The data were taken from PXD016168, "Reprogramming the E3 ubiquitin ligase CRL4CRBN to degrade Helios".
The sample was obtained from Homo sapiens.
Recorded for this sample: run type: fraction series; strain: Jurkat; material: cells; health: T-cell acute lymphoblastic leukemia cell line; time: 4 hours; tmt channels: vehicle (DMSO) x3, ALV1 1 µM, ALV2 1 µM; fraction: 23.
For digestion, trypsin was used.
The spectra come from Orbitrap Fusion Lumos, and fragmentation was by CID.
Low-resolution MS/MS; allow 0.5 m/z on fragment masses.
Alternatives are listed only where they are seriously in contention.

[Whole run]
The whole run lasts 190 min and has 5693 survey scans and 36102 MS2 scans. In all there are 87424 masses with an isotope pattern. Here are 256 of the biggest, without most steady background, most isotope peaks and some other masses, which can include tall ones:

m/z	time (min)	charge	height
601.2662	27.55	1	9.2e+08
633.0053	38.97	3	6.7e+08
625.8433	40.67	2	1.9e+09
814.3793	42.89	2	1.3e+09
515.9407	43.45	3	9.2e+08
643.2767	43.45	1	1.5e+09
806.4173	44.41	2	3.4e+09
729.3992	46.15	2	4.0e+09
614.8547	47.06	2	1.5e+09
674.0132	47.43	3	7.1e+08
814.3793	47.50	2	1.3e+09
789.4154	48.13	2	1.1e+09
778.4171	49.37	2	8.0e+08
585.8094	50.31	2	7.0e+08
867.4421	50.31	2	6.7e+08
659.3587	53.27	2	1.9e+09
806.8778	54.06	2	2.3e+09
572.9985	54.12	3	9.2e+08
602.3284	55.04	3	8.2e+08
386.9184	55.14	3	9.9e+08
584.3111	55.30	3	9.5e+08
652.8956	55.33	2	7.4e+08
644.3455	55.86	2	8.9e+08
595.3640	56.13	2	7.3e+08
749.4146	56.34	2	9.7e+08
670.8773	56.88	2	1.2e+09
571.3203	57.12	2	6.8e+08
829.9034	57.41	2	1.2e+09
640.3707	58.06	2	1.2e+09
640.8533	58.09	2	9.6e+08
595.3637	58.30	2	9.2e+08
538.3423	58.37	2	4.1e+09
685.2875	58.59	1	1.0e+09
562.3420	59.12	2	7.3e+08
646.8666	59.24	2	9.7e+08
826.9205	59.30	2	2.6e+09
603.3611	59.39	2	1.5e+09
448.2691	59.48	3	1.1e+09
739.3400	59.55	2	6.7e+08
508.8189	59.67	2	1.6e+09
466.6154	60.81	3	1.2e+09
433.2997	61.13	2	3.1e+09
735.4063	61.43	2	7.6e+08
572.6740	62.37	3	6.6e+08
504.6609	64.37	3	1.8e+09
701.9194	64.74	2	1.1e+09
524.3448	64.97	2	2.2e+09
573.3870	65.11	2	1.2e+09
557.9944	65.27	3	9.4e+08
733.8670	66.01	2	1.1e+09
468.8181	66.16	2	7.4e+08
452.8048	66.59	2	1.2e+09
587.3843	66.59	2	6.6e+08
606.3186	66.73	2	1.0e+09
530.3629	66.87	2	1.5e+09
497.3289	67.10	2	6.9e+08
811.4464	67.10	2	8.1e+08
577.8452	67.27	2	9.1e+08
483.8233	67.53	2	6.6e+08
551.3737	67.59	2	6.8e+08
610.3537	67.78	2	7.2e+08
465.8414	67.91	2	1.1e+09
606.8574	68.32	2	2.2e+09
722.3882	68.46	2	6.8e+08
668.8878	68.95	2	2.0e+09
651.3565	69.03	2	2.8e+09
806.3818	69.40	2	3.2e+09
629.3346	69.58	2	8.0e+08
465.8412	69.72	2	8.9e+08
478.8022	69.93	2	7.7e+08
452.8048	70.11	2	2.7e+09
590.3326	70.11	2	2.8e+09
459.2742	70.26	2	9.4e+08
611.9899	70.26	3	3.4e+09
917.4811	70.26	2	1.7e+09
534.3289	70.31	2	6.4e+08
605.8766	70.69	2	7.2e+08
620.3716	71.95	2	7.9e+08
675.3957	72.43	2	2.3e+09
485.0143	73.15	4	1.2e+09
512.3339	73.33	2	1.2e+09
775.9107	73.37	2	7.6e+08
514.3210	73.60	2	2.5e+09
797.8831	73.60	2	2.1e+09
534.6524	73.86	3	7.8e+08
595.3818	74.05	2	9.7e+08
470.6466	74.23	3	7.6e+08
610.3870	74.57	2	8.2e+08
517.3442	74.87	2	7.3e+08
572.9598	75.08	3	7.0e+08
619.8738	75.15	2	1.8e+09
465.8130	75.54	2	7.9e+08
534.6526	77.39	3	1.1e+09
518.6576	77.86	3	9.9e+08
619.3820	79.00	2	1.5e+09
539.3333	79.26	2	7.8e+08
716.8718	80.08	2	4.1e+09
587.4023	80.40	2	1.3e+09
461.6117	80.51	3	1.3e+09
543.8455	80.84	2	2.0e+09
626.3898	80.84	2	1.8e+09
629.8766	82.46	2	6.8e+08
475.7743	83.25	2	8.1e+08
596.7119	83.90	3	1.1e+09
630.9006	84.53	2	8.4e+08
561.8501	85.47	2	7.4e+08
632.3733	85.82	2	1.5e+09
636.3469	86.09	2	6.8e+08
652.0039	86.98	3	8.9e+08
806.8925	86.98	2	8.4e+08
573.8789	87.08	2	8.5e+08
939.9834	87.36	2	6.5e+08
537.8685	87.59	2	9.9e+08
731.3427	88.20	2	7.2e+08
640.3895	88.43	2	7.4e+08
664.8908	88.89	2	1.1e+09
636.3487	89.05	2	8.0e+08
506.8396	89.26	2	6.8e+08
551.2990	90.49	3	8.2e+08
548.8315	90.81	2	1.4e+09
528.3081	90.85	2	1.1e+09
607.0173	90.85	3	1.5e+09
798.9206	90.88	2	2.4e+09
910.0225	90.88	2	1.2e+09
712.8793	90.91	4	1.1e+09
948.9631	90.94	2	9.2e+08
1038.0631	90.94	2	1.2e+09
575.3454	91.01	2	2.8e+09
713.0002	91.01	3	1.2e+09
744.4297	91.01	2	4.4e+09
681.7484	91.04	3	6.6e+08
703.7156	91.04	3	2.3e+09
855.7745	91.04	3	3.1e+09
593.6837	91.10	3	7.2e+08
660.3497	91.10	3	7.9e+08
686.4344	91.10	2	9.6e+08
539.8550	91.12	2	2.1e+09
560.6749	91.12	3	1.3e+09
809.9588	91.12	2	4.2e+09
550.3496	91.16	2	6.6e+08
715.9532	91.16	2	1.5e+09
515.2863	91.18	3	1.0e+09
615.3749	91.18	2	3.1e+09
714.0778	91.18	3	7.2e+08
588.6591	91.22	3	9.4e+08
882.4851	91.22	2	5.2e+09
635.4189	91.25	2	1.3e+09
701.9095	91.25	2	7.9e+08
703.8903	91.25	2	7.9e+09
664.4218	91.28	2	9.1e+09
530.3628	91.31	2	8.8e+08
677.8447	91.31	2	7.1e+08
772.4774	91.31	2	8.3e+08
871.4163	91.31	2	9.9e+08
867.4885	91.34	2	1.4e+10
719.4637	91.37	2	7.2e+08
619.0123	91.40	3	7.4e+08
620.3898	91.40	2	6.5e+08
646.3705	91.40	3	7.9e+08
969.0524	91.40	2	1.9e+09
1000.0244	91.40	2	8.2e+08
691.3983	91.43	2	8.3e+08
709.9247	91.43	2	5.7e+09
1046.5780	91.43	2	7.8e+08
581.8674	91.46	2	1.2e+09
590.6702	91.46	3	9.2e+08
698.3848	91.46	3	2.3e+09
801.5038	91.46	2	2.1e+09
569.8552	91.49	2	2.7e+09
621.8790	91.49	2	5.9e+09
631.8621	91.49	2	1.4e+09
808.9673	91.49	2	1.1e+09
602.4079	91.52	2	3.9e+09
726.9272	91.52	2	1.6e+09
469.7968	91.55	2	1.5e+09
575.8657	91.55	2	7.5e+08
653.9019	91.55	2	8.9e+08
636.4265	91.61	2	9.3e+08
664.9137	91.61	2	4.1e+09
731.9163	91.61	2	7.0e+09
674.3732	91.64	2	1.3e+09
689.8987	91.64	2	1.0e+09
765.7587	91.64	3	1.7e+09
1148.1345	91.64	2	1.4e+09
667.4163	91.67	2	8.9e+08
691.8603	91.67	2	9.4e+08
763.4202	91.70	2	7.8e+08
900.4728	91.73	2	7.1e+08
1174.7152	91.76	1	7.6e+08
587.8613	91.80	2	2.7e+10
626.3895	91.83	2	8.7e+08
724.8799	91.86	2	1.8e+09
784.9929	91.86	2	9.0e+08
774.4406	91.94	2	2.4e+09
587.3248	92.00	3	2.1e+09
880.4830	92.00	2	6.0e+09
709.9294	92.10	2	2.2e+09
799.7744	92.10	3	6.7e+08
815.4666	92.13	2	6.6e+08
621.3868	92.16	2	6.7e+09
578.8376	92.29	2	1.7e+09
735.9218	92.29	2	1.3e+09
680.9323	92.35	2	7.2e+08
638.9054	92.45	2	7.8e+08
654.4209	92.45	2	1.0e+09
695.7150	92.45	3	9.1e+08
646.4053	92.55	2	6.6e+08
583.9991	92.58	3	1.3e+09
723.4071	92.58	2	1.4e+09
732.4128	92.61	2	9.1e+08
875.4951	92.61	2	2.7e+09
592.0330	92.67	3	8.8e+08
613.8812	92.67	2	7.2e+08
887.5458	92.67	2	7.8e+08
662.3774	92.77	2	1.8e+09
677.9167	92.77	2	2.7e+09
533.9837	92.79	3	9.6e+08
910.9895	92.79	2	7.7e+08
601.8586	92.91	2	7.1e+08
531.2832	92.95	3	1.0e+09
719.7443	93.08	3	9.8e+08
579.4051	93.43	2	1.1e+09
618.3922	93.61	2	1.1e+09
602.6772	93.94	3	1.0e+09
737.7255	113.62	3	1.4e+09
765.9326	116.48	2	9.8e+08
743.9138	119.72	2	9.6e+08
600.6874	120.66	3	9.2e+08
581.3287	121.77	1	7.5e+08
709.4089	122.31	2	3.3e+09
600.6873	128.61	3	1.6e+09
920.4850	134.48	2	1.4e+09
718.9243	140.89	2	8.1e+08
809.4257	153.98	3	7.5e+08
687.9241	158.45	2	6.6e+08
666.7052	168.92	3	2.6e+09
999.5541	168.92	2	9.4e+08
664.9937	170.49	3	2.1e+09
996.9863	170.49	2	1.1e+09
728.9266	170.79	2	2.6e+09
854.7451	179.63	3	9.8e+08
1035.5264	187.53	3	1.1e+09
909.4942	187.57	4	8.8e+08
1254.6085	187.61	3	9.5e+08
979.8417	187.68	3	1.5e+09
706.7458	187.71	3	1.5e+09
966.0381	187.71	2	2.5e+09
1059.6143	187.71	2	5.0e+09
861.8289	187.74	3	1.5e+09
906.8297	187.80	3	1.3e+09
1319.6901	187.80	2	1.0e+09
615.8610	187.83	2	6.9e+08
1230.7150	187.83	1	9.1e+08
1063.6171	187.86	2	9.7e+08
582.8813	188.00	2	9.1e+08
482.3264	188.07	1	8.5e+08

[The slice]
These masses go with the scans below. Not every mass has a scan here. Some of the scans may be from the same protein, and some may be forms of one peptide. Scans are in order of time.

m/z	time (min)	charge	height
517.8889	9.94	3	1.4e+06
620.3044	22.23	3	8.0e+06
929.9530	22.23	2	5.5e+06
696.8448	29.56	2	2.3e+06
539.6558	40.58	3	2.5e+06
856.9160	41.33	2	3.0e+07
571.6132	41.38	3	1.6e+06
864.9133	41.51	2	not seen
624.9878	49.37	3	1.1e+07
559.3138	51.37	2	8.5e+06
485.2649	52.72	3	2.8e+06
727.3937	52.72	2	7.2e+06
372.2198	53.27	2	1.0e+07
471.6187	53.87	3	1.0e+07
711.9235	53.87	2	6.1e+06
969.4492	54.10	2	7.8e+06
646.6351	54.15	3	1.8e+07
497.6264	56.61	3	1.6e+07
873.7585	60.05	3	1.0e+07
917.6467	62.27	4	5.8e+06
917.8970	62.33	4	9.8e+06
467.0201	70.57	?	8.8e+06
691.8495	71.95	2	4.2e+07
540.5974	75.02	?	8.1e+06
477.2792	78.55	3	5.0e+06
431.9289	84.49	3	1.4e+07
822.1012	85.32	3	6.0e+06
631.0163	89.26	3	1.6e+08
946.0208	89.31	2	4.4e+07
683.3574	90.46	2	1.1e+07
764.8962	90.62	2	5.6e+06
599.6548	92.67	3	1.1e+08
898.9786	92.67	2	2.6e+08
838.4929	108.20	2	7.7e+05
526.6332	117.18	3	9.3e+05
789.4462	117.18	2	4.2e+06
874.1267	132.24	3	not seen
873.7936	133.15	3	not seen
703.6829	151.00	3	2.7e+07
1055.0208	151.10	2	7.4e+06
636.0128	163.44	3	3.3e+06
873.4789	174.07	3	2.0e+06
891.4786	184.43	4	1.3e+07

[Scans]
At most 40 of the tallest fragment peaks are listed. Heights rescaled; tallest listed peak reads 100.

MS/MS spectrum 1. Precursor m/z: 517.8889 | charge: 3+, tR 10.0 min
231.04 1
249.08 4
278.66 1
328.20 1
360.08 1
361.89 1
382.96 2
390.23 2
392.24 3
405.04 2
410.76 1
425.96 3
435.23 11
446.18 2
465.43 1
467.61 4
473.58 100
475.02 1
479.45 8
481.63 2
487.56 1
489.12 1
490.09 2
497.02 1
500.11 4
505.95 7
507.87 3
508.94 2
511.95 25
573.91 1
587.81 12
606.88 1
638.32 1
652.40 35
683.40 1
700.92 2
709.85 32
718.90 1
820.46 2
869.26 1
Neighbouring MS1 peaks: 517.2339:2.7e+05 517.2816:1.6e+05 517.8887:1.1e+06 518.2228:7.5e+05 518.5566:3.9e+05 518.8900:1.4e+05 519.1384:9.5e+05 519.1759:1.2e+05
Peak annotations:
249.08 → y2
435.23 → y7++
390.23 → b1
479.45 → b6++
507.87 → b7++
587.81 → b8++
652.40 → b9++
709.85 → b10++
473.58 → b10+++
511.95 → prec-H2O+++
Candidate: (+229.16)-C(+57.02)PPVHHGC(+57.02)EDD
Probability correct: 99%
Source protein: Protocadherin Fat 1 (FAT1, Q14517)

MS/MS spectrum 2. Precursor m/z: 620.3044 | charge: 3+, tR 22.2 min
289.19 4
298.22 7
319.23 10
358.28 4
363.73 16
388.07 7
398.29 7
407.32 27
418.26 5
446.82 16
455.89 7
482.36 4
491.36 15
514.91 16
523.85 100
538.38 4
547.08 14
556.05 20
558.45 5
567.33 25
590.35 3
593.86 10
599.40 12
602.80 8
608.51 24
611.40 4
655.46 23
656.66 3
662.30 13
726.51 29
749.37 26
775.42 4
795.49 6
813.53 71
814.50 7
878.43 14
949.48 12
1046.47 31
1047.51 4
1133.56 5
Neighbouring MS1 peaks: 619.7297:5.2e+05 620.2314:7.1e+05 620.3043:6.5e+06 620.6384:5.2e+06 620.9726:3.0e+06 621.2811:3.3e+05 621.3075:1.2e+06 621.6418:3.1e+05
Peak annotations:
289.19 → y2
418.26 → y3
662.30 → y5
749.37 → y6
878.43 → y7
949.48 → y8
1046.47 → y9
523.85 → y9++
1133.56 → y10
567.33 → y10++
602.80 → y11++
358.28 → b1
655.46 → b4
726.51 → b5
813.53 → b6
407.32 → b6++
455.89 → b7++
491.36 → b8++
556.05 → b9++
599.40 → b10++
514.91 → y9-H2O++
558.45 → y10-H2O++
593.86 → y11-H2O++
538.38 → b3-H2O
795.49 → b6-H2O
446.82 → b7-H2O++
482.36 → b8-H2O++
547.08 → b9-H2O++
590.35 → b10-H2O++
656.66 → b4 isotope
814.50 → b6 isotope
1047.51 → y9 isotope
Candidate: (+229.16)-QPTVASPAESDEENR
Probability correct: 99%
Source protein: DNA-binding protein SATB1 (SATB1, Q01826)

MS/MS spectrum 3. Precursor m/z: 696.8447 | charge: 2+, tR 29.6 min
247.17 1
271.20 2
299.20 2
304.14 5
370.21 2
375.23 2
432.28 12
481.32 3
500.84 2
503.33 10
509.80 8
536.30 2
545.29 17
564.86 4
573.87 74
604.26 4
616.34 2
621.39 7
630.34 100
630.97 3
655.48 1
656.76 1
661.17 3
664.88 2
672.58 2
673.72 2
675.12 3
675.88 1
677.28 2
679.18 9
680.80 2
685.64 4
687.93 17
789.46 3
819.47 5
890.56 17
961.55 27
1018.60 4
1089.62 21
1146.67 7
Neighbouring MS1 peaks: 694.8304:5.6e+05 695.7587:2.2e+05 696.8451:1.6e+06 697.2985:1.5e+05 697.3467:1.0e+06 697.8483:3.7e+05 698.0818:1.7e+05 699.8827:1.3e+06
Peak annotations:
247.17 → y2
304.14 → y3
375.23 → y4
432.28 → y5
503.33 → y6
789.46 → y10
604.26 → b4
819.47 → b7
890.56 → b8
961.55 → b9
1018.60 → b10
1089.62 → b11
1146.67 → b12
687.93 → prec-H2O++
Candidate: (+229.16)-ASSEGGTAAGAGLD
Probability correct: 99%
Source protein: Actin-related protein 2/3 complex subunit 1B (ARPC1B, O15143)

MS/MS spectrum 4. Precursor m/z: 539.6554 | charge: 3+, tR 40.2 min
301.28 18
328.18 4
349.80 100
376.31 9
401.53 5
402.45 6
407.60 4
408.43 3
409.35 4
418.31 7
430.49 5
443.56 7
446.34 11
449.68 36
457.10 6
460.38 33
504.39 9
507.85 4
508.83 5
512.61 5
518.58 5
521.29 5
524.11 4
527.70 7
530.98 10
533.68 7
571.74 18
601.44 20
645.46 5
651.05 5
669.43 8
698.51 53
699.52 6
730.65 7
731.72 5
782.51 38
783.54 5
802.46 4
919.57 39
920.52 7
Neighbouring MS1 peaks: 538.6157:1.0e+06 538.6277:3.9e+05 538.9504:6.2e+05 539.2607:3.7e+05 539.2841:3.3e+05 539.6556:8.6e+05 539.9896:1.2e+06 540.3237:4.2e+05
Peak annotations:
376.31 → y1
504.39 → y2
601.44 → y3
301.28 → y3++
698.51 → y4
349.80 → y4++
418.31 → y5++
651.05 → y10++
669.43 → b5
782.51 → b6
919.57 → b7
460.38 → b7++
508.83 → b8++
699.52 → y4 isotope
783.54 → b6 isotope
920.52 → b7 isotope
Candidate: (+229.16)-SPSPALHPPQK(+229.16)
Probability correct: 99%
Source protein: 3'-5' RNA helicase YTHDC2 (YTHDC2, Q9H6S0)

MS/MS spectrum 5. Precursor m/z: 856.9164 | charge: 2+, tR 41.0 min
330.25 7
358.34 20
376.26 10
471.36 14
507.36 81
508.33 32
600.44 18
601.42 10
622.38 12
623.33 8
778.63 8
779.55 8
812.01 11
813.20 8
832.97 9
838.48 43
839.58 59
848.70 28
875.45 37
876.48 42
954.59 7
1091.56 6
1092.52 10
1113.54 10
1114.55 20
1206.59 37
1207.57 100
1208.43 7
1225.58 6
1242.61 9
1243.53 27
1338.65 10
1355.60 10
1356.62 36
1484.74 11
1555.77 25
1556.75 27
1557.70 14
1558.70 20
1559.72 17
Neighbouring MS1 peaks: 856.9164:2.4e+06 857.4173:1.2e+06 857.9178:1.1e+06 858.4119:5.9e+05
Peak annotations:
376.26 → y1
507.36 → y2
622.38 → y3
838.48 → y5
1113.54 → y7
1242.61 → y8
1355.60 → y9
471.36 → b2
600.44 → b3
875.45 → b5
1091.56 → b7
1206.59 → b8
1225.58 → y8-NH3
1338.65 → y9-NH3
330.25 → a1
358.34 → b1 or y1-H2O
508.33 → y2 isotope
Candidate: (+229.16)-QIEC(+57.02)DSEDMK(+229.16)
Probability correct: 99%
Source protein: THO complex subunit 1 (THOC1, Q96FV9)

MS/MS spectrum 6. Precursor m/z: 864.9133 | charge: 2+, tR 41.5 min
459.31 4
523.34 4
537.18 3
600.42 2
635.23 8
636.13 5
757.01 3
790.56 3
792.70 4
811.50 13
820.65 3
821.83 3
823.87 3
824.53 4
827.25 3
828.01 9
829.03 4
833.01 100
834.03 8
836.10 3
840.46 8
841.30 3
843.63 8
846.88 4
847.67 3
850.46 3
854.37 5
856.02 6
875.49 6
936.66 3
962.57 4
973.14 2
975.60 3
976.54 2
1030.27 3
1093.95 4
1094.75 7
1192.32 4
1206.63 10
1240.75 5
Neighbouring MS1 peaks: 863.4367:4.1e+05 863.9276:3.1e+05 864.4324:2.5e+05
Relative to scan 5, the neutral mass is about 15.99 Da heavier. Recurring here: that scan's b3, b5 and b8. Moved by the same mass: scan 5's y2 to 523.34, y5 to 854.37.
Peak annotations:
523.34 → y2
854.37 → y5
600.42 → b3
875.49 → b5
962.57 → b6
1206.63 → b8
856.02 → prec-H2O++
Candidate: (+229.16)-QIEC(+57.02)DSEDM(+15.99)K(+229.16)
Probability correct: 90%
Source protein: THO complex subunit 1 (THOC1, Q96FV9)

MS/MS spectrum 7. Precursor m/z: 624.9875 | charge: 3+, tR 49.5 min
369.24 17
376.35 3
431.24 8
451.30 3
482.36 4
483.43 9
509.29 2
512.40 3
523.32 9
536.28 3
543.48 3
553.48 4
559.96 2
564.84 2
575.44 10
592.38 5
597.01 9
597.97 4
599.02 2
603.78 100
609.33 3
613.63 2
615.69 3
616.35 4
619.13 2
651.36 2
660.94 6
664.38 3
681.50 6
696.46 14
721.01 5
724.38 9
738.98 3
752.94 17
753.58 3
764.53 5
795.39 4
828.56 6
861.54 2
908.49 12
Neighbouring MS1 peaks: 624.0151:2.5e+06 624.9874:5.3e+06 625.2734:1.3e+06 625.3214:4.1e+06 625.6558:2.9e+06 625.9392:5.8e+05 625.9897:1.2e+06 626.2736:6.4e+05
Peak annotations:
369.24 → y3
482.36 → y4
553.48 → y5
681.50 → y6
828.56 → y7
483.43 → y8++
575.44 → y10++
609.33 → b3
724.38 → b4
795.39 → b5
908.49 → b6
523.32 → b7++
597.01 → b8++
660.94 → b9++
696.46 → b10++
752.94 → b11++
664.38 → y6-NH3
Candidate: (+229.16)-DTYDALHM(+15.99)QALPPR
Probability correct: 99%
Source protein: T-cell surface glycoprotein CD3 zeta chain (CD247, P20963)

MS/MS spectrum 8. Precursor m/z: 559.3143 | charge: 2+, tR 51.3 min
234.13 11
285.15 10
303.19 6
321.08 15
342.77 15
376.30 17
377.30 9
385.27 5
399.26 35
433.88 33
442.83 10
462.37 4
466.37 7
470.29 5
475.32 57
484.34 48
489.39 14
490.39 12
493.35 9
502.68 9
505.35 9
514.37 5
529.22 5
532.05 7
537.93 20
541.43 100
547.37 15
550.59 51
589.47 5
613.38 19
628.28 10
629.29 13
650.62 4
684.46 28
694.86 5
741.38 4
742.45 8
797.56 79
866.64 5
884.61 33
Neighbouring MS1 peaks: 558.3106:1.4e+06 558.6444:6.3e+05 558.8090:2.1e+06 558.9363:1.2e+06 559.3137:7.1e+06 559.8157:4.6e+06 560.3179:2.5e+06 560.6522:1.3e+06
Peak annotations:
234.13 → y2
321.08 → y3
505.35 → y5
514.37 → b2
613.38 → b3
684.46 → b4
342.77 → b4++
797.56 → b5
399.26 → b5++
884.61 → b6
442.83 → b6++
493.35 → b7++
303.19 → y3-H2O
866.64 → b6-H2O
550.59 → prec-H2O++
Candidate: (+229.16)-HFVALSTN
Probability correct: 99%
Source protein: Glucose-6-phosphate isomerase (GPI, P06744)

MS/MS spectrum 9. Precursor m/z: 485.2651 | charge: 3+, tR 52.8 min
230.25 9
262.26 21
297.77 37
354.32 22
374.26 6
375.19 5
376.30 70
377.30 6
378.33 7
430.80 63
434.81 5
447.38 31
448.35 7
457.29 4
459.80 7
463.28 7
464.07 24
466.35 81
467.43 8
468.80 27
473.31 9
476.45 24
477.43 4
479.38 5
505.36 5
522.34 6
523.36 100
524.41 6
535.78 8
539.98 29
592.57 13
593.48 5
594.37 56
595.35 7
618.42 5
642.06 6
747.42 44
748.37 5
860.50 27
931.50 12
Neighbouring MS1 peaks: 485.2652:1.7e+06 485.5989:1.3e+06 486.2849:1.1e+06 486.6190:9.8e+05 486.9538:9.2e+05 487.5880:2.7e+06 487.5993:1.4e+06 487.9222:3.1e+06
Peak annotations:
376.30 → y1
523.36 → y2
262.26 → y2++
594.37 → y3
297.77 → y3++
354.32 → y4++
618.42 → b3
747.42 → b4
374.26 → b4++
860.50 → b5
430.80 → b5++
931.50 → b6
466.35 → b6++
505.36 → y2-H2O
457.29 → b6-H2O++
539.98 → b7++ or y7-H2O++
479.38 → prec-H2O+++
377.30 → y1 isotope
524.41 → y2 isotope
595.35 → y3 isotope
748.37 → b4 isotope
Candidate: (+229.16)-QEMELAM(+15.99)K(+229.16)
Probability correct: 99%
Source protein: Protein RUFY3 (RUFY3, Q7L099)

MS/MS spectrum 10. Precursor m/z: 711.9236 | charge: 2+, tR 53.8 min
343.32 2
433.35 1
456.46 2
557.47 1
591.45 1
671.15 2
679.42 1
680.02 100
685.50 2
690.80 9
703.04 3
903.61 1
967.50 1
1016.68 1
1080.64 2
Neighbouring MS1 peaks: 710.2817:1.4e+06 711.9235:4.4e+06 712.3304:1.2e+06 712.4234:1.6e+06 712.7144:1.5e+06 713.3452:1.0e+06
Peak annotations:
433.35 → y2
343.32 → b1
557.47 → b3
685.50 → b4
703.04 → prec-H2O++
Candidate: (+229.16)-LLTQM(+15.99)SAGK(+229.16)
Probability correct: 90%
Source protein: Trafficking protein particle complex subunit 6B (TRAPPC6B, Q86SZ2)

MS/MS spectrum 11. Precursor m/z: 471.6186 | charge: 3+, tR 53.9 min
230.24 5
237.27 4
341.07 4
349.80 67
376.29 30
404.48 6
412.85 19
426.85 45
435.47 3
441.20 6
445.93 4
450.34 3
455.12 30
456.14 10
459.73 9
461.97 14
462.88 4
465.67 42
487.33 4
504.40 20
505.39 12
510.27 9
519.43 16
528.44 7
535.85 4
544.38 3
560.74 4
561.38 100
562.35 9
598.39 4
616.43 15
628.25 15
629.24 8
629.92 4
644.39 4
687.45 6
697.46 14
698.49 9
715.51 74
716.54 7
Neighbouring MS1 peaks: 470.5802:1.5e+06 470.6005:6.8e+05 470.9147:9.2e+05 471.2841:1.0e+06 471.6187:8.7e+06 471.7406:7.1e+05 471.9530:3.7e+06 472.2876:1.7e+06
Peak annotations:
376.29 → y1
504.40 → y2
561.38 → y3
349.80 → y4++
535.85 → y7++
616.43 → b3
715.51 → b4
426.85 → b5++
455.12 → b6++
519.43 → b7++
487.33 → y2-NH3
544.38 → y3-NH3
598.39 → b3-H2O
697.46 → b4-H2O
510.27 → b7-H2O++
465.67 → prec-H2O+++
562.35 → y3 isotope
716.54 → b4 isotope
Candidate: (+229.16)-LWSVHGQK(+229.16)
Probability correct: 99%
Source protein: Cell division control protein 45 homolog (CDC45, O75419)

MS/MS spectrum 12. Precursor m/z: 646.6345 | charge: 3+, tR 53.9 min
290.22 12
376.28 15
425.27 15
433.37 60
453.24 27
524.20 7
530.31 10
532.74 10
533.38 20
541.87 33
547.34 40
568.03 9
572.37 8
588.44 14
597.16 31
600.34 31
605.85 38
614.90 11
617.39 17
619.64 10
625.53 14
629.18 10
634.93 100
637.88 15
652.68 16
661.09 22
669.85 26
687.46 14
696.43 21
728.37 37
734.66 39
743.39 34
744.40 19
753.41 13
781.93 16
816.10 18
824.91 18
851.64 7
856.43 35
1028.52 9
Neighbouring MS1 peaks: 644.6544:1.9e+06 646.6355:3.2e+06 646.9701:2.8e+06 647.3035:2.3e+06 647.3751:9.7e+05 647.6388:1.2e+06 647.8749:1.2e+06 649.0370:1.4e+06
Peak annotations:
376.28 → y1
433.37 → y2
547.34 → y3
541.87 → y8++
605.85 → y9++
669.85 → y10++
743.39 → y11++
824.91 → y12++
290.22 → b3
453.24 → b4
600.34 → b5
728.37 → b6
856.43 → b7
1028.52 → b9
588.44 → b10++
652.68 → b11++
696.43 → b12++
753.41 → b13++
781.93 → b14++
530.31 → y3-NH3
617.39 → y4-NH3
532.74 → y8-H2O++
816.10 → y12-H2O++
851.64 → y13-H2O++
687.46 → b12-H2O++
425.27 → a4
572.37 → a5
Candidate: FAAYFQQGDM(+15.99)ESNGK(+229.16)
Probability correct: 99%
Source protein: Glucose-6-phosphate isomerase (GPI, P06744)

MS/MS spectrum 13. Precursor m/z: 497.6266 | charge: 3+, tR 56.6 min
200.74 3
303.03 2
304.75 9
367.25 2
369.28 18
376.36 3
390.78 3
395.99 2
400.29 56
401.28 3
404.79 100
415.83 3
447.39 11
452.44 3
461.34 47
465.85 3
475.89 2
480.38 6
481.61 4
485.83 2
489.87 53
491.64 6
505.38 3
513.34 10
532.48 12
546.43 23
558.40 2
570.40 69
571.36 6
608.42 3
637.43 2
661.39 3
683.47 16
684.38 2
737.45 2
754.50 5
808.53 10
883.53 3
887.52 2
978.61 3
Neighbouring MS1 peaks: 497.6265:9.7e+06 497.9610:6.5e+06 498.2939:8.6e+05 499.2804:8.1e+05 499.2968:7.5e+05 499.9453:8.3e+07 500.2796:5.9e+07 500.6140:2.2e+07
Peak annotations:
400.29 → y4
200.74 → y4++
513.34 → y5
570.40 → y6
683.47 → y7
754.50 → y8
883.53 → y9
367.25 → b1
480.38 → b2
608.42 → b3
304.75 → b3++
737.45 → b4
808.53 → b5
404.79 → b5++
461.34 → b6++
978.61 → b7
489.87 → b7++
546.43 → b8++
369.28 → b4++ or y8-NH3++
491.64 → prec-H2O+++
401.28 → y4 isotope
571.36 → y6 isotope
684.38 → y7 isotope
Candidate: (+229.16)-HLQEALGLPAGR
Probability correct: 99%
Source protein: C-type lectin domain family 11 member A (CLEC11A, Q9Y240)

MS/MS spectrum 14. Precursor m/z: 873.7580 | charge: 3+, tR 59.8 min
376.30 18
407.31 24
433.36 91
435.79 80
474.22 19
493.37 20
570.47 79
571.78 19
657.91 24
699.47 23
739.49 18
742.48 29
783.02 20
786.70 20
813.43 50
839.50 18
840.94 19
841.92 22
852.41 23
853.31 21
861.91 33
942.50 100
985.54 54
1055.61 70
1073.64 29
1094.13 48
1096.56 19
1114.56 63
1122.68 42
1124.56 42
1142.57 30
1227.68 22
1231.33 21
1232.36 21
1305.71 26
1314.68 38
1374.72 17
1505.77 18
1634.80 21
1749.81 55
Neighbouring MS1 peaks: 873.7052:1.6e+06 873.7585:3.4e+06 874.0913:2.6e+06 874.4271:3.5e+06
Peak annotations:
376.30 → y1
433.36 → y2
570.47 → y3
699.47 → y4
435.79 → y6++
985.54 → y7
1114.56 → y8
1227.68 → y9
1314.68 → y10
657.91 → y10++
739.49 → y11++
783.02 → y12++
839.50 → y13++
1073.64 → y18++
474.22 → b2
742.48 → b5
942.50 → b7
1055.61 → b8
1142.57 → b9
571.78 → b9++
1305.71 → b10
1505.77 → b12
1634.80 → b13
1749.81 → b14
1094.13 → b18++
1122.68 → b19++
1096.56 → y8-H2O
1124.56 → b9-H2O
1374.72 → b11-H2O
407.31 → y5++ or b6++
493.37 → y7++ or y11+++
813.43 → b6 or y5
Candidate: (+229.16)-DEGPNAEISYSIEDGNEHGK(+229.16)
Probability correct: 99%
Source protein: Protocadherin Fat 1 (FAT1, Q14517)

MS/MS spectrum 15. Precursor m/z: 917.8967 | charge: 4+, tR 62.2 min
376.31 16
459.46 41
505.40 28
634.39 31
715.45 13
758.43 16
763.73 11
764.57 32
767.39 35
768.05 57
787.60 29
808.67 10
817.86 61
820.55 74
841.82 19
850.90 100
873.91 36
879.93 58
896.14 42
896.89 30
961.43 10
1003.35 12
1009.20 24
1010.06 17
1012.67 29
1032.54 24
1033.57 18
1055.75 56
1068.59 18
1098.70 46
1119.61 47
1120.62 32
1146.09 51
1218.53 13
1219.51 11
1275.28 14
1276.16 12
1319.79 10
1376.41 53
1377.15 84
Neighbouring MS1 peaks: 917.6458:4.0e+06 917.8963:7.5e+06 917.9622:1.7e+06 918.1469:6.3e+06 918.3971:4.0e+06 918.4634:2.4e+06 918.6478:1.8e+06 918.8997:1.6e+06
Peak annotations:
376.31 → y1
505.40 → y2
634.39 → y3
1032.54 → y6
1119.61 → y7
1218.53 → y8
767.39 → b11++
896.14 → b13++
1009.20 → b15++
1275.28 → b20++
1376.41 → b22++
459.46 → y5++ or a2
820.55 → y4 or b5
1033.57 → y6 isotope
1120.62 → y7 isotope
1219.51 → y8 isotope
Candidate: (+229.16)-C(+57.02)PPVHHGC(+57.02)EDDPC(+57.02)PEGSEC(+57.02)VSDPWEEK(+229.16) selected as M+1
Probability correct: 90%
Source protein: Protocadherin Fat 1 (FAT1, Q14517)

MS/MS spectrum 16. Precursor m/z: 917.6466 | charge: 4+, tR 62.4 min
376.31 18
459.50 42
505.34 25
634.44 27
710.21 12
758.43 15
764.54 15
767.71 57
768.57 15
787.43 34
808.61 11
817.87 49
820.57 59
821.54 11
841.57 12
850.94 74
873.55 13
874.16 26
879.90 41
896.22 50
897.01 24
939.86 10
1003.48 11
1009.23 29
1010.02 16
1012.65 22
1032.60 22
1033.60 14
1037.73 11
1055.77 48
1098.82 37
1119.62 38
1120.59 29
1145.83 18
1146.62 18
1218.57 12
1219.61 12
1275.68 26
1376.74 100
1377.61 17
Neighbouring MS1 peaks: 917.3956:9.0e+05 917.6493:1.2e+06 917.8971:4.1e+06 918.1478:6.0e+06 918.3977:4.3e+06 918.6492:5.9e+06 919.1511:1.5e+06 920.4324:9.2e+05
Peak annotations:
376.31 → y1
505.34 → y2
634.44 → y3
459.50 → y5++
1032.60 → y6
1119.62 → y7
1218.57 → y8
939.86 → y14++
710.21 → b10++
767.71 → b11++
896.22 → b13++
1009.23 → b15++
1037.73 → b16++
1145.83 → b18++
1146.62 → a8
820.57 → y4 or b5
1033.60 → y6 isotope
1120.59 → y7 isotope
Candidate: (+229.16)-C(+57.02)PPVHHGC(+57.02)EDDPC(+57.02)PEGSEC(+57.02)VSDPWEEK(+229.16)
Probability correct: 99%
Source protein: Protocadherin Fat 1 (FAT1, Q14517)

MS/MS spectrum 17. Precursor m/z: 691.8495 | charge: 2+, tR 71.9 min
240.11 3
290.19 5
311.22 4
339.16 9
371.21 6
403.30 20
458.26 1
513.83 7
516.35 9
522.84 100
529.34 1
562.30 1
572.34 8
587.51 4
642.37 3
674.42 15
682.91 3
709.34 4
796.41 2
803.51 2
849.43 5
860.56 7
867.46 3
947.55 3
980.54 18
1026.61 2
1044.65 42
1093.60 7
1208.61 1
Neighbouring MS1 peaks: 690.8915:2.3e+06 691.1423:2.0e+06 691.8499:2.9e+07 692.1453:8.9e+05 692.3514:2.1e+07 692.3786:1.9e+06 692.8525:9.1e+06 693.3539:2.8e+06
Peak annotations: no assignments
Candidate: no confident match

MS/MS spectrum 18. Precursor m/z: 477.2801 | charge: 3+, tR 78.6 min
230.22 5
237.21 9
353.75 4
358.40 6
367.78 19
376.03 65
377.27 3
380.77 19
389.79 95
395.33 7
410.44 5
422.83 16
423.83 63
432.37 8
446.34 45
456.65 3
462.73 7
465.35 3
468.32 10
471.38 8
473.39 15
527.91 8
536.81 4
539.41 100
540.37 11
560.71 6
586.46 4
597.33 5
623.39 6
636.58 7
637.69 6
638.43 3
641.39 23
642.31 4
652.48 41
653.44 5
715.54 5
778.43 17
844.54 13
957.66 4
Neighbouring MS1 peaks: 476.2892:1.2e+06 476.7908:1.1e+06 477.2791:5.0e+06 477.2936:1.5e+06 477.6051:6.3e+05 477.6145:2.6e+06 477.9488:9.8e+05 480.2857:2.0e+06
Peak annotations:
539.41 → y2
652.48 → y3
395.33 → y4++
641.39 → b3
778.43 → b4
389.79 → b4++
358.40 → y1-H2O
623.39 → b3-H2O
380.77 → b4-H2O++
642.31 → b3 isotope
653.44 → y3 isotope
Candidate: (+229.16)-FYTHLYK(+229.16)
Probability correct: 99%
Source protein: Nucleolar complex protein 3 homolog (NOC3L, Q8WTT2)

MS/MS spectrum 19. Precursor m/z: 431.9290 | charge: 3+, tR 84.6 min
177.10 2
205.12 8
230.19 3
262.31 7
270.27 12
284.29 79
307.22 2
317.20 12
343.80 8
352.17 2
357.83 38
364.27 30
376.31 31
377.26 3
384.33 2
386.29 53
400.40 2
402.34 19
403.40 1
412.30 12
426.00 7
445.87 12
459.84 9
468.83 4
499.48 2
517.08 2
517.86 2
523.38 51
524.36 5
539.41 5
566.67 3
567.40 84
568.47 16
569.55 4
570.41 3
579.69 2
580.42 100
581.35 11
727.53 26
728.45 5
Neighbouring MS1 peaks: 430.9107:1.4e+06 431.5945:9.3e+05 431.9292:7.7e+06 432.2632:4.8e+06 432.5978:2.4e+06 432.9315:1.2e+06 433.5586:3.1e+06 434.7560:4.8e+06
Peak annotations:
376.31 → y1
523.38 → y2
262.31 → y2++
580.42 → y3
727.53 → y4
364.27 → y4++
317.20 → b1
567.40 → b3
284.29 → b3++
357.83 → b4++
386.29 → b5++
459.84 → b6++
412.30 → b2-H2O
402.34 → a2
539.41 → a3
426.00 → prec-H2O+++
524.36 → y2 isotope
568.47 → b3 isotope
581.35 → y3 isotope
728.45 → y4 isotope
Candidate: (+229.16)-SIHFGFK(+229.16)
Probability correct: 99%
Source protein: Cell division control protein 45 homolog (CDC45, O75419)

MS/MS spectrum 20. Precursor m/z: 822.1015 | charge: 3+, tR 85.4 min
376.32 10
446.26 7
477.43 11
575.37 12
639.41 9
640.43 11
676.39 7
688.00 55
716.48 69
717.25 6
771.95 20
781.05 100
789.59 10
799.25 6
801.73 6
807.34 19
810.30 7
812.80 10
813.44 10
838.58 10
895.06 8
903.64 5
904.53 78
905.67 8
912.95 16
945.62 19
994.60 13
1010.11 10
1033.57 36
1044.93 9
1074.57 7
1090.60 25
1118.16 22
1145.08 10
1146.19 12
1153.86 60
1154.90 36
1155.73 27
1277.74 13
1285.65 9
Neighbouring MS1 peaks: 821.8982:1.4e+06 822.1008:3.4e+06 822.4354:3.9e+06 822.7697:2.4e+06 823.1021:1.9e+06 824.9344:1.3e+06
Peak annotations: no assignments
Candidate: unassigned

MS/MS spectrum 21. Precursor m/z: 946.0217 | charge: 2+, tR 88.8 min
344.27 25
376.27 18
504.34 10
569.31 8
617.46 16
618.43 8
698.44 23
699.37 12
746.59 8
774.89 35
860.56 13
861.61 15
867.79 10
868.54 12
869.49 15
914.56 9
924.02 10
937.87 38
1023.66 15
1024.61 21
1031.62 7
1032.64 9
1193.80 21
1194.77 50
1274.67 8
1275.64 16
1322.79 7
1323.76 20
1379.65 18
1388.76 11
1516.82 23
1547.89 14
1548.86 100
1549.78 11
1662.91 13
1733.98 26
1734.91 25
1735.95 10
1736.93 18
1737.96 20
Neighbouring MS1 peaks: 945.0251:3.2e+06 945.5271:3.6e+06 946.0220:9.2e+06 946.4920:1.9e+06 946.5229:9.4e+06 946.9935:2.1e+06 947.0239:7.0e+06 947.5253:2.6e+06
Peak annotations:
376.27 → y1
504.34 → y2
617.46 → y3
746.59 → y4
860.56 → y5
1023.66 → y6
1193.80 → y8
1322.79 → y9
1547.89 → y11
774.89 → y11++
344.27 → b1
569.31 → b3
698.44 → b4
868.54 → b6
1031.62 → b7
1274.67 → b9
618.43 → y3 isotope
699.37 → b4 isotope
Candidate: (+229.16)-NPQEGLYNELQK(+229.16)
Probability correct: 99%
Source protein: T-cell surface glycoprotein CD3 zeta chain (CD247, P20963)

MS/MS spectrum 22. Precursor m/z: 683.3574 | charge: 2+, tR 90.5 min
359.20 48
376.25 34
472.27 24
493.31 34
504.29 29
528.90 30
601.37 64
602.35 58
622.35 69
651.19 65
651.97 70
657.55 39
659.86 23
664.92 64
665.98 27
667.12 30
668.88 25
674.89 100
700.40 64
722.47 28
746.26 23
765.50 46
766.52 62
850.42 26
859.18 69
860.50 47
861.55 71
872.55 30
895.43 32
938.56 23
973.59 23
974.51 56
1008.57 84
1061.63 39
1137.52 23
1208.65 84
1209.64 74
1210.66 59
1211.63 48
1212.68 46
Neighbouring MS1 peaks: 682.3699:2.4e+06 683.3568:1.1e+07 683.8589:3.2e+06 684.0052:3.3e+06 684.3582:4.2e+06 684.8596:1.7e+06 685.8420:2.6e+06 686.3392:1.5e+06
Peak annotations:
765.50 → y6
504.29 → y8++
359.20 → b1
472.27 → b2
601.37 → b3
860.50 → b5
973.59 → b6
Candidate: (+229.16)-ELEMQISMR
Probability correct: 99%
Source protein: Protein RUFY3 (RUFY3, Q7L099)

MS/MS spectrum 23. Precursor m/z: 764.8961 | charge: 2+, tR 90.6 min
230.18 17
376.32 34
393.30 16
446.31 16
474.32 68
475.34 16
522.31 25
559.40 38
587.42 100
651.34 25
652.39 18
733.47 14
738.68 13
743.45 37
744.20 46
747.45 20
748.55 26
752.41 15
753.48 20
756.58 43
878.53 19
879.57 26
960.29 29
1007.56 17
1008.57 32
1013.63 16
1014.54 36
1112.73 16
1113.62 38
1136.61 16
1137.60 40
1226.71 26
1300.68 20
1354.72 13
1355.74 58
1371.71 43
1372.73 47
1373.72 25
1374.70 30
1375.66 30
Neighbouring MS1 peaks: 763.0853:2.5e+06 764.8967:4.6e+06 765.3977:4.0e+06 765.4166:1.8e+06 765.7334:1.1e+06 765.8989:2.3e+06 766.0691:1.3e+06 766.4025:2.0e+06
Peak annotations:
878.53 → y7
1007.56 → y8
1136.61 → y9
393.30 → b1
522.31 → b2
651.34 → b3
752.41 → b4
1013.63 → b6
1112.73 → b7
1354.72 → b9
Candidate: (+229.16)-YQ(+0.98)ETFNVIER
Probability correct: 99%
Source protein: Delta(3,5)-Delta(2,4)-dienoyl-CoA isomerase, mitochondrial (ECH1, Q13011)

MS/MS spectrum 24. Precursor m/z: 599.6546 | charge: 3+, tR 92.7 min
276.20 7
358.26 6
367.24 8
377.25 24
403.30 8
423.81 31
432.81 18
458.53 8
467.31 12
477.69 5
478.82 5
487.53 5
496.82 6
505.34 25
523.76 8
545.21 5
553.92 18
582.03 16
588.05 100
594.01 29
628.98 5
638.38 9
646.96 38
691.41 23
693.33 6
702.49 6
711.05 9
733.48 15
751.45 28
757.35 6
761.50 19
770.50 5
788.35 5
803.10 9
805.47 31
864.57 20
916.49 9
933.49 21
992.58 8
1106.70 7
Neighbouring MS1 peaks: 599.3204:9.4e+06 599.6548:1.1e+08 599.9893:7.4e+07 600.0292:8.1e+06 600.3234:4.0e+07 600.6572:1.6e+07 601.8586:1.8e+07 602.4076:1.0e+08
Peak annotations:
276.20 → y2
377.25 → y3
505.34 → y4
691.41 → y5
805.47 → y6
403.30 → y6++
933.49 → y7
467.31 → y7++
523.76 → y8++
751.45 → b5
864.57 → b6
432.81 → b6++
992.58 → b7
496.82 → b7++
1106.70 → b8
553.92 → b8++
646.96 → b9++
711.05 → b10++
761.50 → b11++
788.35 → y6-NH3
916.49 → y7-NH3
733.48 → b5-H2O
423.81 → b6-H2O++
803.10 → b12-H2O++
594.01 → prec-H2O+++
Candidate: (+229.16)-VFSSTLQNWQTTR
Probability correct: 99%
Source protein: Exportin-T (XPOT, O43592)

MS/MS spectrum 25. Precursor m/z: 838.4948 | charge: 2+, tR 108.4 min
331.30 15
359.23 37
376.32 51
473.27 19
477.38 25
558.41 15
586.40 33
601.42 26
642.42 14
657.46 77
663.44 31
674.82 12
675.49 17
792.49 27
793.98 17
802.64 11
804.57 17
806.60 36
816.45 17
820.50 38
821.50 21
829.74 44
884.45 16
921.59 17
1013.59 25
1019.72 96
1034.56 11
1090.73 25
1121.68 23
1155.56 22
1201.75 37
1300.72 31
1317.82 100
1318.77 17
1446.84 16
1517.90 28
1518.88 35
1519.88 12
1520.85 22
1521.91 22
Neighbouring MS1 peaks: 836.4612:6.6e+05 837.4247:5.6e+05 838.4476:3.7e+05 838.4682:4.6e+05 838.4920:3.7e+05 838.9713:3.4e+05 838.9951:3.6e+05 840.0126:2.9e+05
Peak annotations:
376.32 → y1
1019.72 → y7
1090.73 → y8
1317.82 → y10
359.23 → b1
473.27 → b2
586.40 → b3
657.46 → b4
1300.72 → b10
884.45 → b6-NH3
331.30 → a1
558.41 → a3
829.74 → prec-H2O++
1318.77 → y10 isotope
Candidate: (+229.16)-ENLAPFNTALK(+229.16)
Probability correct: 95%
Source protein: Isoform 2 of Aminoacyl tRNA synthase complex-interacting multifunctional protein 2 (AIMP2, Q13155-2) (or a close relative)

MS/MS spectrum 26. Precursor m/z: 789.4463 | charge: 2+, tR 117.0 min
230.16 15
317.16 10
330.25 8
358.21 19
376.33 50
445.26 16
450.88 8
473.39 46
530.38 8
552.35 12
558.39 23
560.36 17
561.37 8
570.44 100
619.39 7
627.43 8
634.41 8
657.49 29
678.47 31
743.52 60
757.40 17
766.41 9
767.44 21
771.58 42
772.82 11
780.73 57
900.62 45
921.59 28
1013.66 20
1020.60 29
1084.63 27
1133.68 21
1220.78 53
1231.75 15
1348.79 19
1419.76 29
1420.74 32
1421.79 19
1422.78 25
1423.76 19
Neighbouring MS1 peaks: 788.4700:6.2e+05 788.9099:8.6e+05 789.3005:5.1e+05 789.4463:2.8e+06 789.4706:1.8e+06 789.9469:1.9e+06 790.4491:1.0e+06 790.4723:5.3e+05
Peak annotations:
678.47 → y6
921.59 → y8
1020.60 → y9
1133.68 → y10
1220.78 → y11
358.21 → b1
445.26 → b2
558.39 → b3
657.49 → b4
771.58 → b5
900.62 → b6
1013.66 → b7
1084.63 → b8
1231.75 → b9
530.38 → a3
743.52 → a5
330.25 → y3-NH3 or a1
780.73 → prec-H2O++
Candidate: (+229.16)-QSLVNELAFTAR
Probability correct: 99%
Source protein: Delta(3,5)-Delta(2,4)-dienoyl-CoA isomerase, mitochondrial (ECH1, Q13011)

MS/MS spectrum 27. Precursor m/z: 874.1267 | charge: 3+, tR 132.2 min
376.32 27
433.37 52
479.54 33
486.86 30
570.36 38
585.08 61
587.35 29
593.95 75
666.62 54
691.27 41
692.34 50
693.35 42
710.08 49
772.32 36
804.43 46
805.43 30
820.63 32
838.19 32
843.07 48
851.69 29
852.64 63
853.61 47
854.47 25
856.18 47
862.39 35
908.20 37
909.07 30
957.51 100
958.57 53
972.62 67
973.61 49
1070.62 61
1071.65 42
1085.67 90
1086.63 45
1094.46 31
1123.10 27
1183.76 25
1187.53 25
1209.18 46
Peak annotations:
376.32 → y1
433.37 → y2
570.36 → y3
957.51 → y7
1070.62 → y8
1183.76 → y9
587.35 → b3
772.32 → b5
972.62 → b7
486.86 → b7++
1085.67 → b8
1094.46 → b18++
710.08 → b11-H2O++
958.57 → y7 isotope
973.61 → b7 isotope
1071.65 → y8 isotope
1086.63 → b8 isotope
Candidate: (+229.16)-DIEANAEITYSIISGNEHGK(+229.16) selected as M+1
Probability correct: 80%
Runners-up: (+229.16)-DIEANAEITYSIISGN(+0.98)EHGK(+229.16) (prob. 10%); (+229.16)-DIEAN(+0.98)AEITYSIISGNEHGK(+229.16) (prob. 5%)
Either deamidation, or the instrument picked a heavier isotope.
Source protein: Protocadherin Fat 1 (FAT1, Q14517)

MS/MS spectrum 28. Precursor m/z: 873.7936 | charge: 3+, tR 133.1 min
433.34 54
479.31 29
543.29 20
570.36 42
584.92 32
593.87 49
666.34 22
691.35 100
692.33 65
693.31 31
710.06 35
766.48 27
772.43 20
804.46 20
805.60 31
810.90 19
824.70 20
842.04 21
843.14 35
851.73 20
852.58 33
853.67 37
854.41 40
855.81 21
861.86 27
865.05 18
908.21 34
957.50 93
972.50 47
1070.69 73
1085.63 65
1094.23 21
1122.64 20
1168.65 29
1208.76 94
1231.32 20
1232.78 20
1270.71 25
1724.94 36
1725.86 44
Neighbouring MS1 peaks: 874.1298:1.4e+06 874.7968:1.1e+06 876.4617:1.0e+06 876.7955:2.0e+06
Peak annotations:
433.34 → y2
570.36 → y3
957.50 → y7
1070.69 → y8
1270.71 → y10
824.70 → y13++
772.43 → b5
972.50 → b7
1085.63 → b8
543.29 → b8++
593.87 → b9++
1094.23 → b18++
1122.64 → b19++
1168.65 → b9-H2O
666.34 → b10-H2O++
710.06 → b11-H2O++
766.48 → b12-H2O++
Candidate: (+229.16)-DIEANAEITYSIISGNEHGK(+229.16)
Probability correct: 99%
Source protein: Protocadherin Fat 1 (FAT1, Q14517)

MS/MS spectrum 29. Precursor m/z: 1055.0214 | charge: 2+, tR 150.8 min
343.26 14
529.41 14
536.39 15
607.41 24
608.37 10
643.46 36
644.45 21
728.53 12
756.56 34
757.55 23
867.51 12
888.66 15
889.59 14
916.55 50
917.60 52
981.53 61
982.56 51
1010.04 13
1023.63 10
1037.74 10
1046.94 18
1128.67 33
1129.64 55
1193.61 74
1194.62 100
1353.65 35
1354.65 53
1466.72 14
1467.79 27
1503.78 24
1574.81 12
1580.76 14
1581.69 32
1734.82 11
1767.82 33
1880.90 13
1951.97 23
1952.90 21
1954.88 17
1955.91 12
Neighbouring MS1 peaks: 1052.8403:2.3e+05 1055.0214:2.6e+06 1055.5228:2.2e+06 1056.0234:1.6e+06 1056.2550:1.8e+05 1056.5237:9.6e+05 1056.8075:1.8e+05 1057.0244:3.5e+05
Peak annotations:
536.39 → y2
607.41 → y3
867.51 → y5
981.53 → y6
1193.61 → y8
1353.65 → y9
1466.72 → y10
1580.76 → y11
343.26 → b1
529.41 → b2
643.46 → b3
756.56 → b4
916.55 → b5
1128.67 → b7
728.53 → a4
888.66 → a5
1046.94 → prec-NH3++
608.37 → y3 isotope
Candidate: (+229.16)-LWNLC(+57.02)PDNMEAC(+57.02)K(+229.16)
Probability correct: 99%
Source protein: THO complex subunit 1 (THOC1, Q96FV9)

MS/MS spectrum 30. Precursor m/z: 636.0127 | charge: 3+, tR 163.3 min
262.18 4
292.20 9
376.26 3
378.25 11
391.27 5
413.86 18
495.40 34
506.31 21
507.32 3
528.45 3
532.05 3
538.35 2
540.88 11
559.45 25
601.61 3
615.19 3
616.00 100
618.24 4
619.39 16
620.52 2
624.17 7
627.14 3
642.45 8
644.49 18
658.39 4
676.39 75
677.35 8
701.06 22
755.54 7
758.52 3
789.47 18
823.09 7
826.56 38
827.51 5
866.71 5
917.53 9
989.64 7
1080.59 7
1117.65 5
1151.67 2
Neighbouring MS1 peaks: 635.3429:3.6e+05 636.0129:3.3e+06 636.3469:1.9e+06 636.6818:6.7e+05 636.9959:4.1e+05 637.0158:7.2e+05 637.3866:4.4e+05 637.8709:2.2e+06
Peak annotations:
262.18 → y2
391.27 → y3
506.31 → y4
619.39 → y5
676.39 → y6
789.47 → y7
917.53 → y8
1080.59 → y9
540.88 → y9++
1151.67 → y10
528.45 → b3
642.45 → b4
755.54 → b5
378.25 → b5++
826.56 → b6
413.86 → b6++
989.64 → b7
495.40 → b7++
1117.65 → b8
559.45 → b8++
616.00 → b9++
644.49 → b10++
701.06 → b11++
758.52 → b12++
823.09 → b13++
866.71 → b14++
658.39 → y6-H2O
507.32 → y4 isotope
620.52 → y5 isotope
677.35 → y6 isotope
827.51 → b6 isotope
Candidate: (+229.16)-GLQNLAYQLGLDESR
Probability correct: 99%
Source protein: Protein lin-52 homolog (LIN52, Q52LA3)

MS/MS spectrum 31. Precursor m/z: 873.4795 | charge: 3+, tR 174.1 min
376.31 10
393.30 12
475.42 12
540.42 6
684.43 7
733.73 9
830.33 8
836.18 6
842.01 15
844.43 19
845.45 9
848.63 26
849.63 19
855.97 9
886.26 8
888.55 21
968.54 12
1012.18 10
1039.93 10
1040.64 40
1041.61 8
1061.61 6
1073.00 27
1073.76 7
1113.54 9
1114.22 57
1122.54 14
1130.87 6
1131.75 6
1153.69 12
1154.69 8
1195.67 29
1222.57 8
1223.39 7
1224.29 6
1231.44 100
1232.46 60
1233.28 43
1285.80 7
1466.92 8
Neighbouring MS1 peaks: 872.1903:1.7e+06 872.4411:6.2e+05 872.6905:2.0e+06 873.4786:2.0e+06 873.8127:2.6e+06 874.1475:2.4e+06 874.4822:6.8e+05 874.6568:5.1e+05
Peak annotations:
376.31 → y1
475.42 → y2
848.63 → y5
1061.61 → y7
733.73 → y10++
1039.93 → y16++
393.30 → b1
540.42 → b2
684.43 → b4
844.43 → b5
1153.69 → b8
886.26 → b13++
1073.00 → b16++
1122.54 → b17++
1285.80 → y9-NH3
845.45 → b5 isotope
1154.69 → b8 isotope
Candidate: (+229.16)-YFGSC(+57.02)PVIYIQGRPFEVK(+229.16)
Probability correct: 99%
Source protein: 3'-5' RNA helicase YTHDC2 (YTHDC2, Q9H6S0)

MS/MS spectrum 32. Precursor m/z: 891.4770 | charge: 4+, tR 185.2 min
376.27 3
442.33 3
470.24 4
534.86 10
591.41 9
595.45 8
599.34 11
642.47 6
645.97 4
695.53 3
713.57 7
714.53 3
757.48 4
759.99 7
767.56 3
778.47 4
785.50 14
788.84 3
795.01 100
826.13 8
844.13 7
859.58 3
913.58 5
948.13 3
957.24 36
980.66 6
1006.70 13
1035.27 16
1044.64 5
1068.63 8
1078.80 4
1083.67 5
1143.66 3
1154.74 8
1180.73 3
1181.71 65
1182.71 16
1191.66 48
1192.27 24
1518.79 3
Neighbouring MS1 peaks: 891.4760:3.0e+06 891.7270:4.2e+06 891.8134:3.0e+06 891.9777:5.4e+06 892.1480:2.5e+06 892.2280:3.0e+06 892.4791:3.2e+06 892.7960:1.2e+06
Peak annotations:
376.27 → y1
645.97 → y9++
1518.79 → y11
759.99 → y11++
844.13 → y13++
957.24 → y15++
1006.70 → y16++
1035.27 → y17++
1078.80 → y18++
1191.66 → y20++
795.01 → y20+++
785.50 → b5
1068.63 → b8
534.86 → b8++
1181.71 → b9
591.41 → b9++
826.13 → b14++
948.13 → y15-H2O++
767.56 → b5-H2O
980.66 → b7-NH3
757.48 → a5
1182.71 → b9 isotope
Candidate: (+229.16)-ELQNAPDAIPESGVEPPALDTAWVEATRK(+229.16)
Probability correct: 99%
Source protein: COP9 signalosome complex subunit 1 (GPS1, Q13098)

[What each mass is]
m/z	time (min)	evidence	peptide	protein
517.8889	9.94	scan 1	(+229.16)-C(+57.02)PPVHHGC(+57.02)EDD	FAT1
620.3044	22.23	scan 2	(+229.16)-QPTVASPAESDEENR	SATB1
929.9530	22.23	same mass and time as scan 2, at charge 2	(+229.16)-QPTVASPAESDEENR	SATB1
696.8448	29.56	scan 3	(+229.16)-ASSEGGTAAGAGLD	ARPC1B
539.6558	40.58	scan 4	(+229.16)-SPSPALHPPQK(+229.16)	YTHDC2
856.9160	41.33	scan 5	(+229.16)-QIEC(+57.02)DSEDMK(+229.16)	THOC1
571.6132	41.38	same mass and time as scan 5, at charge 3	(+229.16)-QIEC(+57.02)DSEDMK(+229.16)	THOC1
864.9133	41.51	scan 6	(+229.16)-QIEC(+57.02)DSEDM(+15.99)K(+229.16)	THOC1
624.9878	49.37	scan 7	(+229.16)-DTYDALHM(+15.99)QALPPR	CD247
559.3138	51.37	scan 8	(+229.16)-HFVALSTN	GPI
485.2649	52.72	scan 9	(+229.16)-QEMELAM(+15.99)K(+229.16)	RUFY3
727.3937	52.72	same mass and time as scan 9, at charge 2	(+229.16)-QEMELAM(+15.99)K(+229.16)	RUFY3
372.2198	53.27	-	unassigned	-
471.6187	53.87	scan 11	(+229.16)-LWSVHGQK(+229.16)	CDC45
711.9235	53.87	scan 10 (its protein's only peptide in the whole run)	(+229.16)-LLTQM(+15.99)SAGK(+229.16)	TRAPPC6B (rests on one peptide)
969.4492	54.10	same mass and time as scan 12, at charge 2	FAAYFQQGDM(+15.99)ESNGK(+229.16)	GPI
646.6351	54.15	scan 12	FAAYFQQGDM(+15.99)ESNGK(+229.16)	GPI
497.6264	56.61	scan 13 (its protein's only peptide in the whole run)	(+229.16)-HLQEALGLPAGR	CLEC11A (rests on one peptide)
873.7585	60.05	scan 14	(+229.16)-DEGPNAEISYSIEDGNEHGK(+229.16)	FAT1
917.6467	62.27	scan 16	(+229.16)-C(+57.02)PPVHHGC(+57.02)EDDPC(+57.02)PEGSEC(+57.02)VSDPWEEK(+229.16)	FAT1
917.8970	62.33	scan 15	(+229.16)-C(+57.02)PPVHHGC(+57.02)EDDPC(+57.02)PEGSEC(+57.02)VSDPWEEK(+229.16) selected as M+1	FAT1
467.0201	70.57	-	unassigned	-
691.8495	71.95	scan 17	unassigned	-
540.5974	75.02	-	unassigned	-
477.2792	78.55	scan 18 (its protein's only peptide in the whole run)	(+229.16)-FYTHLYK(+229.16)	NOC3L (rests on one peptide)
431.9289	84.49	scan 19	(+229.16)-SIHFGFK(+229.16)	CDC45
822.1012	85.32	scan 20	unassigned	-
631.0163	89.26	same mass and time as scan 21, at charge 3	(+229.16)-NPQEGLYNELQK(+229.16)	CD247
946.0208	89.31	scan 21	(+229.16)-NPQEGLYNELQK(+229.16)	CD247
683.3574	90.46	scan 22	(+229.16)-ELEMQISMR	RUFY3
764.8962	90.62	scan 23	(+229.16)-YQ(+0.98)ETFNVIER	ECH1
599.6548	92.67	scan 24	(+229.16)-VFSSTLQNWQTTR	XPOT
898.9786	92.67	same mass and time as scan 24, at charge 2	(+229.16)-VFSSTLQNWQTTR	XPOT
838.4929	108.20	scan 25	(+229.16)-ENLAPFNTALK(+229.16)	AIMP2 (or a close relative)
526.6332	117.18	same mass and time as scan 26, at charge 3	(+229.16)-QSLVNELAFTAR	ECH1
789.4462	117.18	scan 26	(+229.16)-QSLVNELAFTAR	ECH1
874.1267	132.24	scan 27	(+229.16)-DIEANAEITYSIISGNEHGK(+229.16) selected as M+1 (uncertain)	FAT1
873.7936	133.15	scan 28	(+229.16)-DIEANAEITYSIISGNEHGK(+229.16)	FAT1
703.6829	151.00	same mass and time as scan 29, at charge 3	(+229.16)-LWNLC(+57.02)PDNMEAC(+57.02)K(+229.16)	THOC1
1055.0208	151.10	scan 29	(+229.16)-LWNLC(+57.02)PDNMEAC(+57.02)K(+229.16)	THOC1
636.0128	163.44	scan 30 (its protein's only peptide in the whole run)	(+229.16)-GLQNLAYQLGLDESR	LIN52 (rests on one peptide)
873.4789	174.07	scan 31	(+229.16)-YFGSC(+57.02)PVIYIQGRPFEVK(+229.16)	YTHDC2
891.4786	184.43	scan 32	(+229.16)-ELQNAPDAIPESGVEPPALDTAWVEATRK(+229.16)	GPS1

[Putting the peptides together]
- Scans 1, 14, 15, 16, 27 and 28: 4 peptides of Protocadherin Fat 1 (FAT1, Q14517). These scans cover residues 1280-1299, 3258-3277 and 3787-3813 of its 4588 residues.
- Scans 4 and 31: 2 peptides of 3'-5' RNA helicase YTHDC2 (YTHDC2, Q9H6S0). These scans cover residues 359-376 and 1221-1231 of its 1430 residues.
- Scans 5, 6 and 29: 2 peptides of THO complex subunit 1 (THOC1, Q96FV9). These scans cover residues 441-453 and 601-610 of its 657 residues.
- Scans 7 and 21: 2 peptides of T-cell surface glycoprotein CD3 zeta chain (CD247, P20963). These scans cover residues 105-116 and 151-164 of its 164 residues.
- Scans 8 and 12: 2 peptides of Glucose-6-phosphate isomerase (GPI, P06744). These scans cover residues 242-249 and 348-362 of its 558 residues.
- Scans 9 and 22: 2 peptides of Protein RUFY3 (RUFY3, Q7L099). These scans cover residues 362-378 of its 469 residues.
- Scans 11 and 19: 2 peptides of Cell division control protein 45 homolog (CDC45, O75419). These scans cover residues 302-309 and 362-368 of its 566 residues.
- Scans 23 and 26: 2 peptides of Delta(3,5)-Delta(2,4)-dienoyl-CoA isomerase, mitochondrial (ECH1, Q13011). These scans cover residues 149-158 and 219-230 of its 328 residues.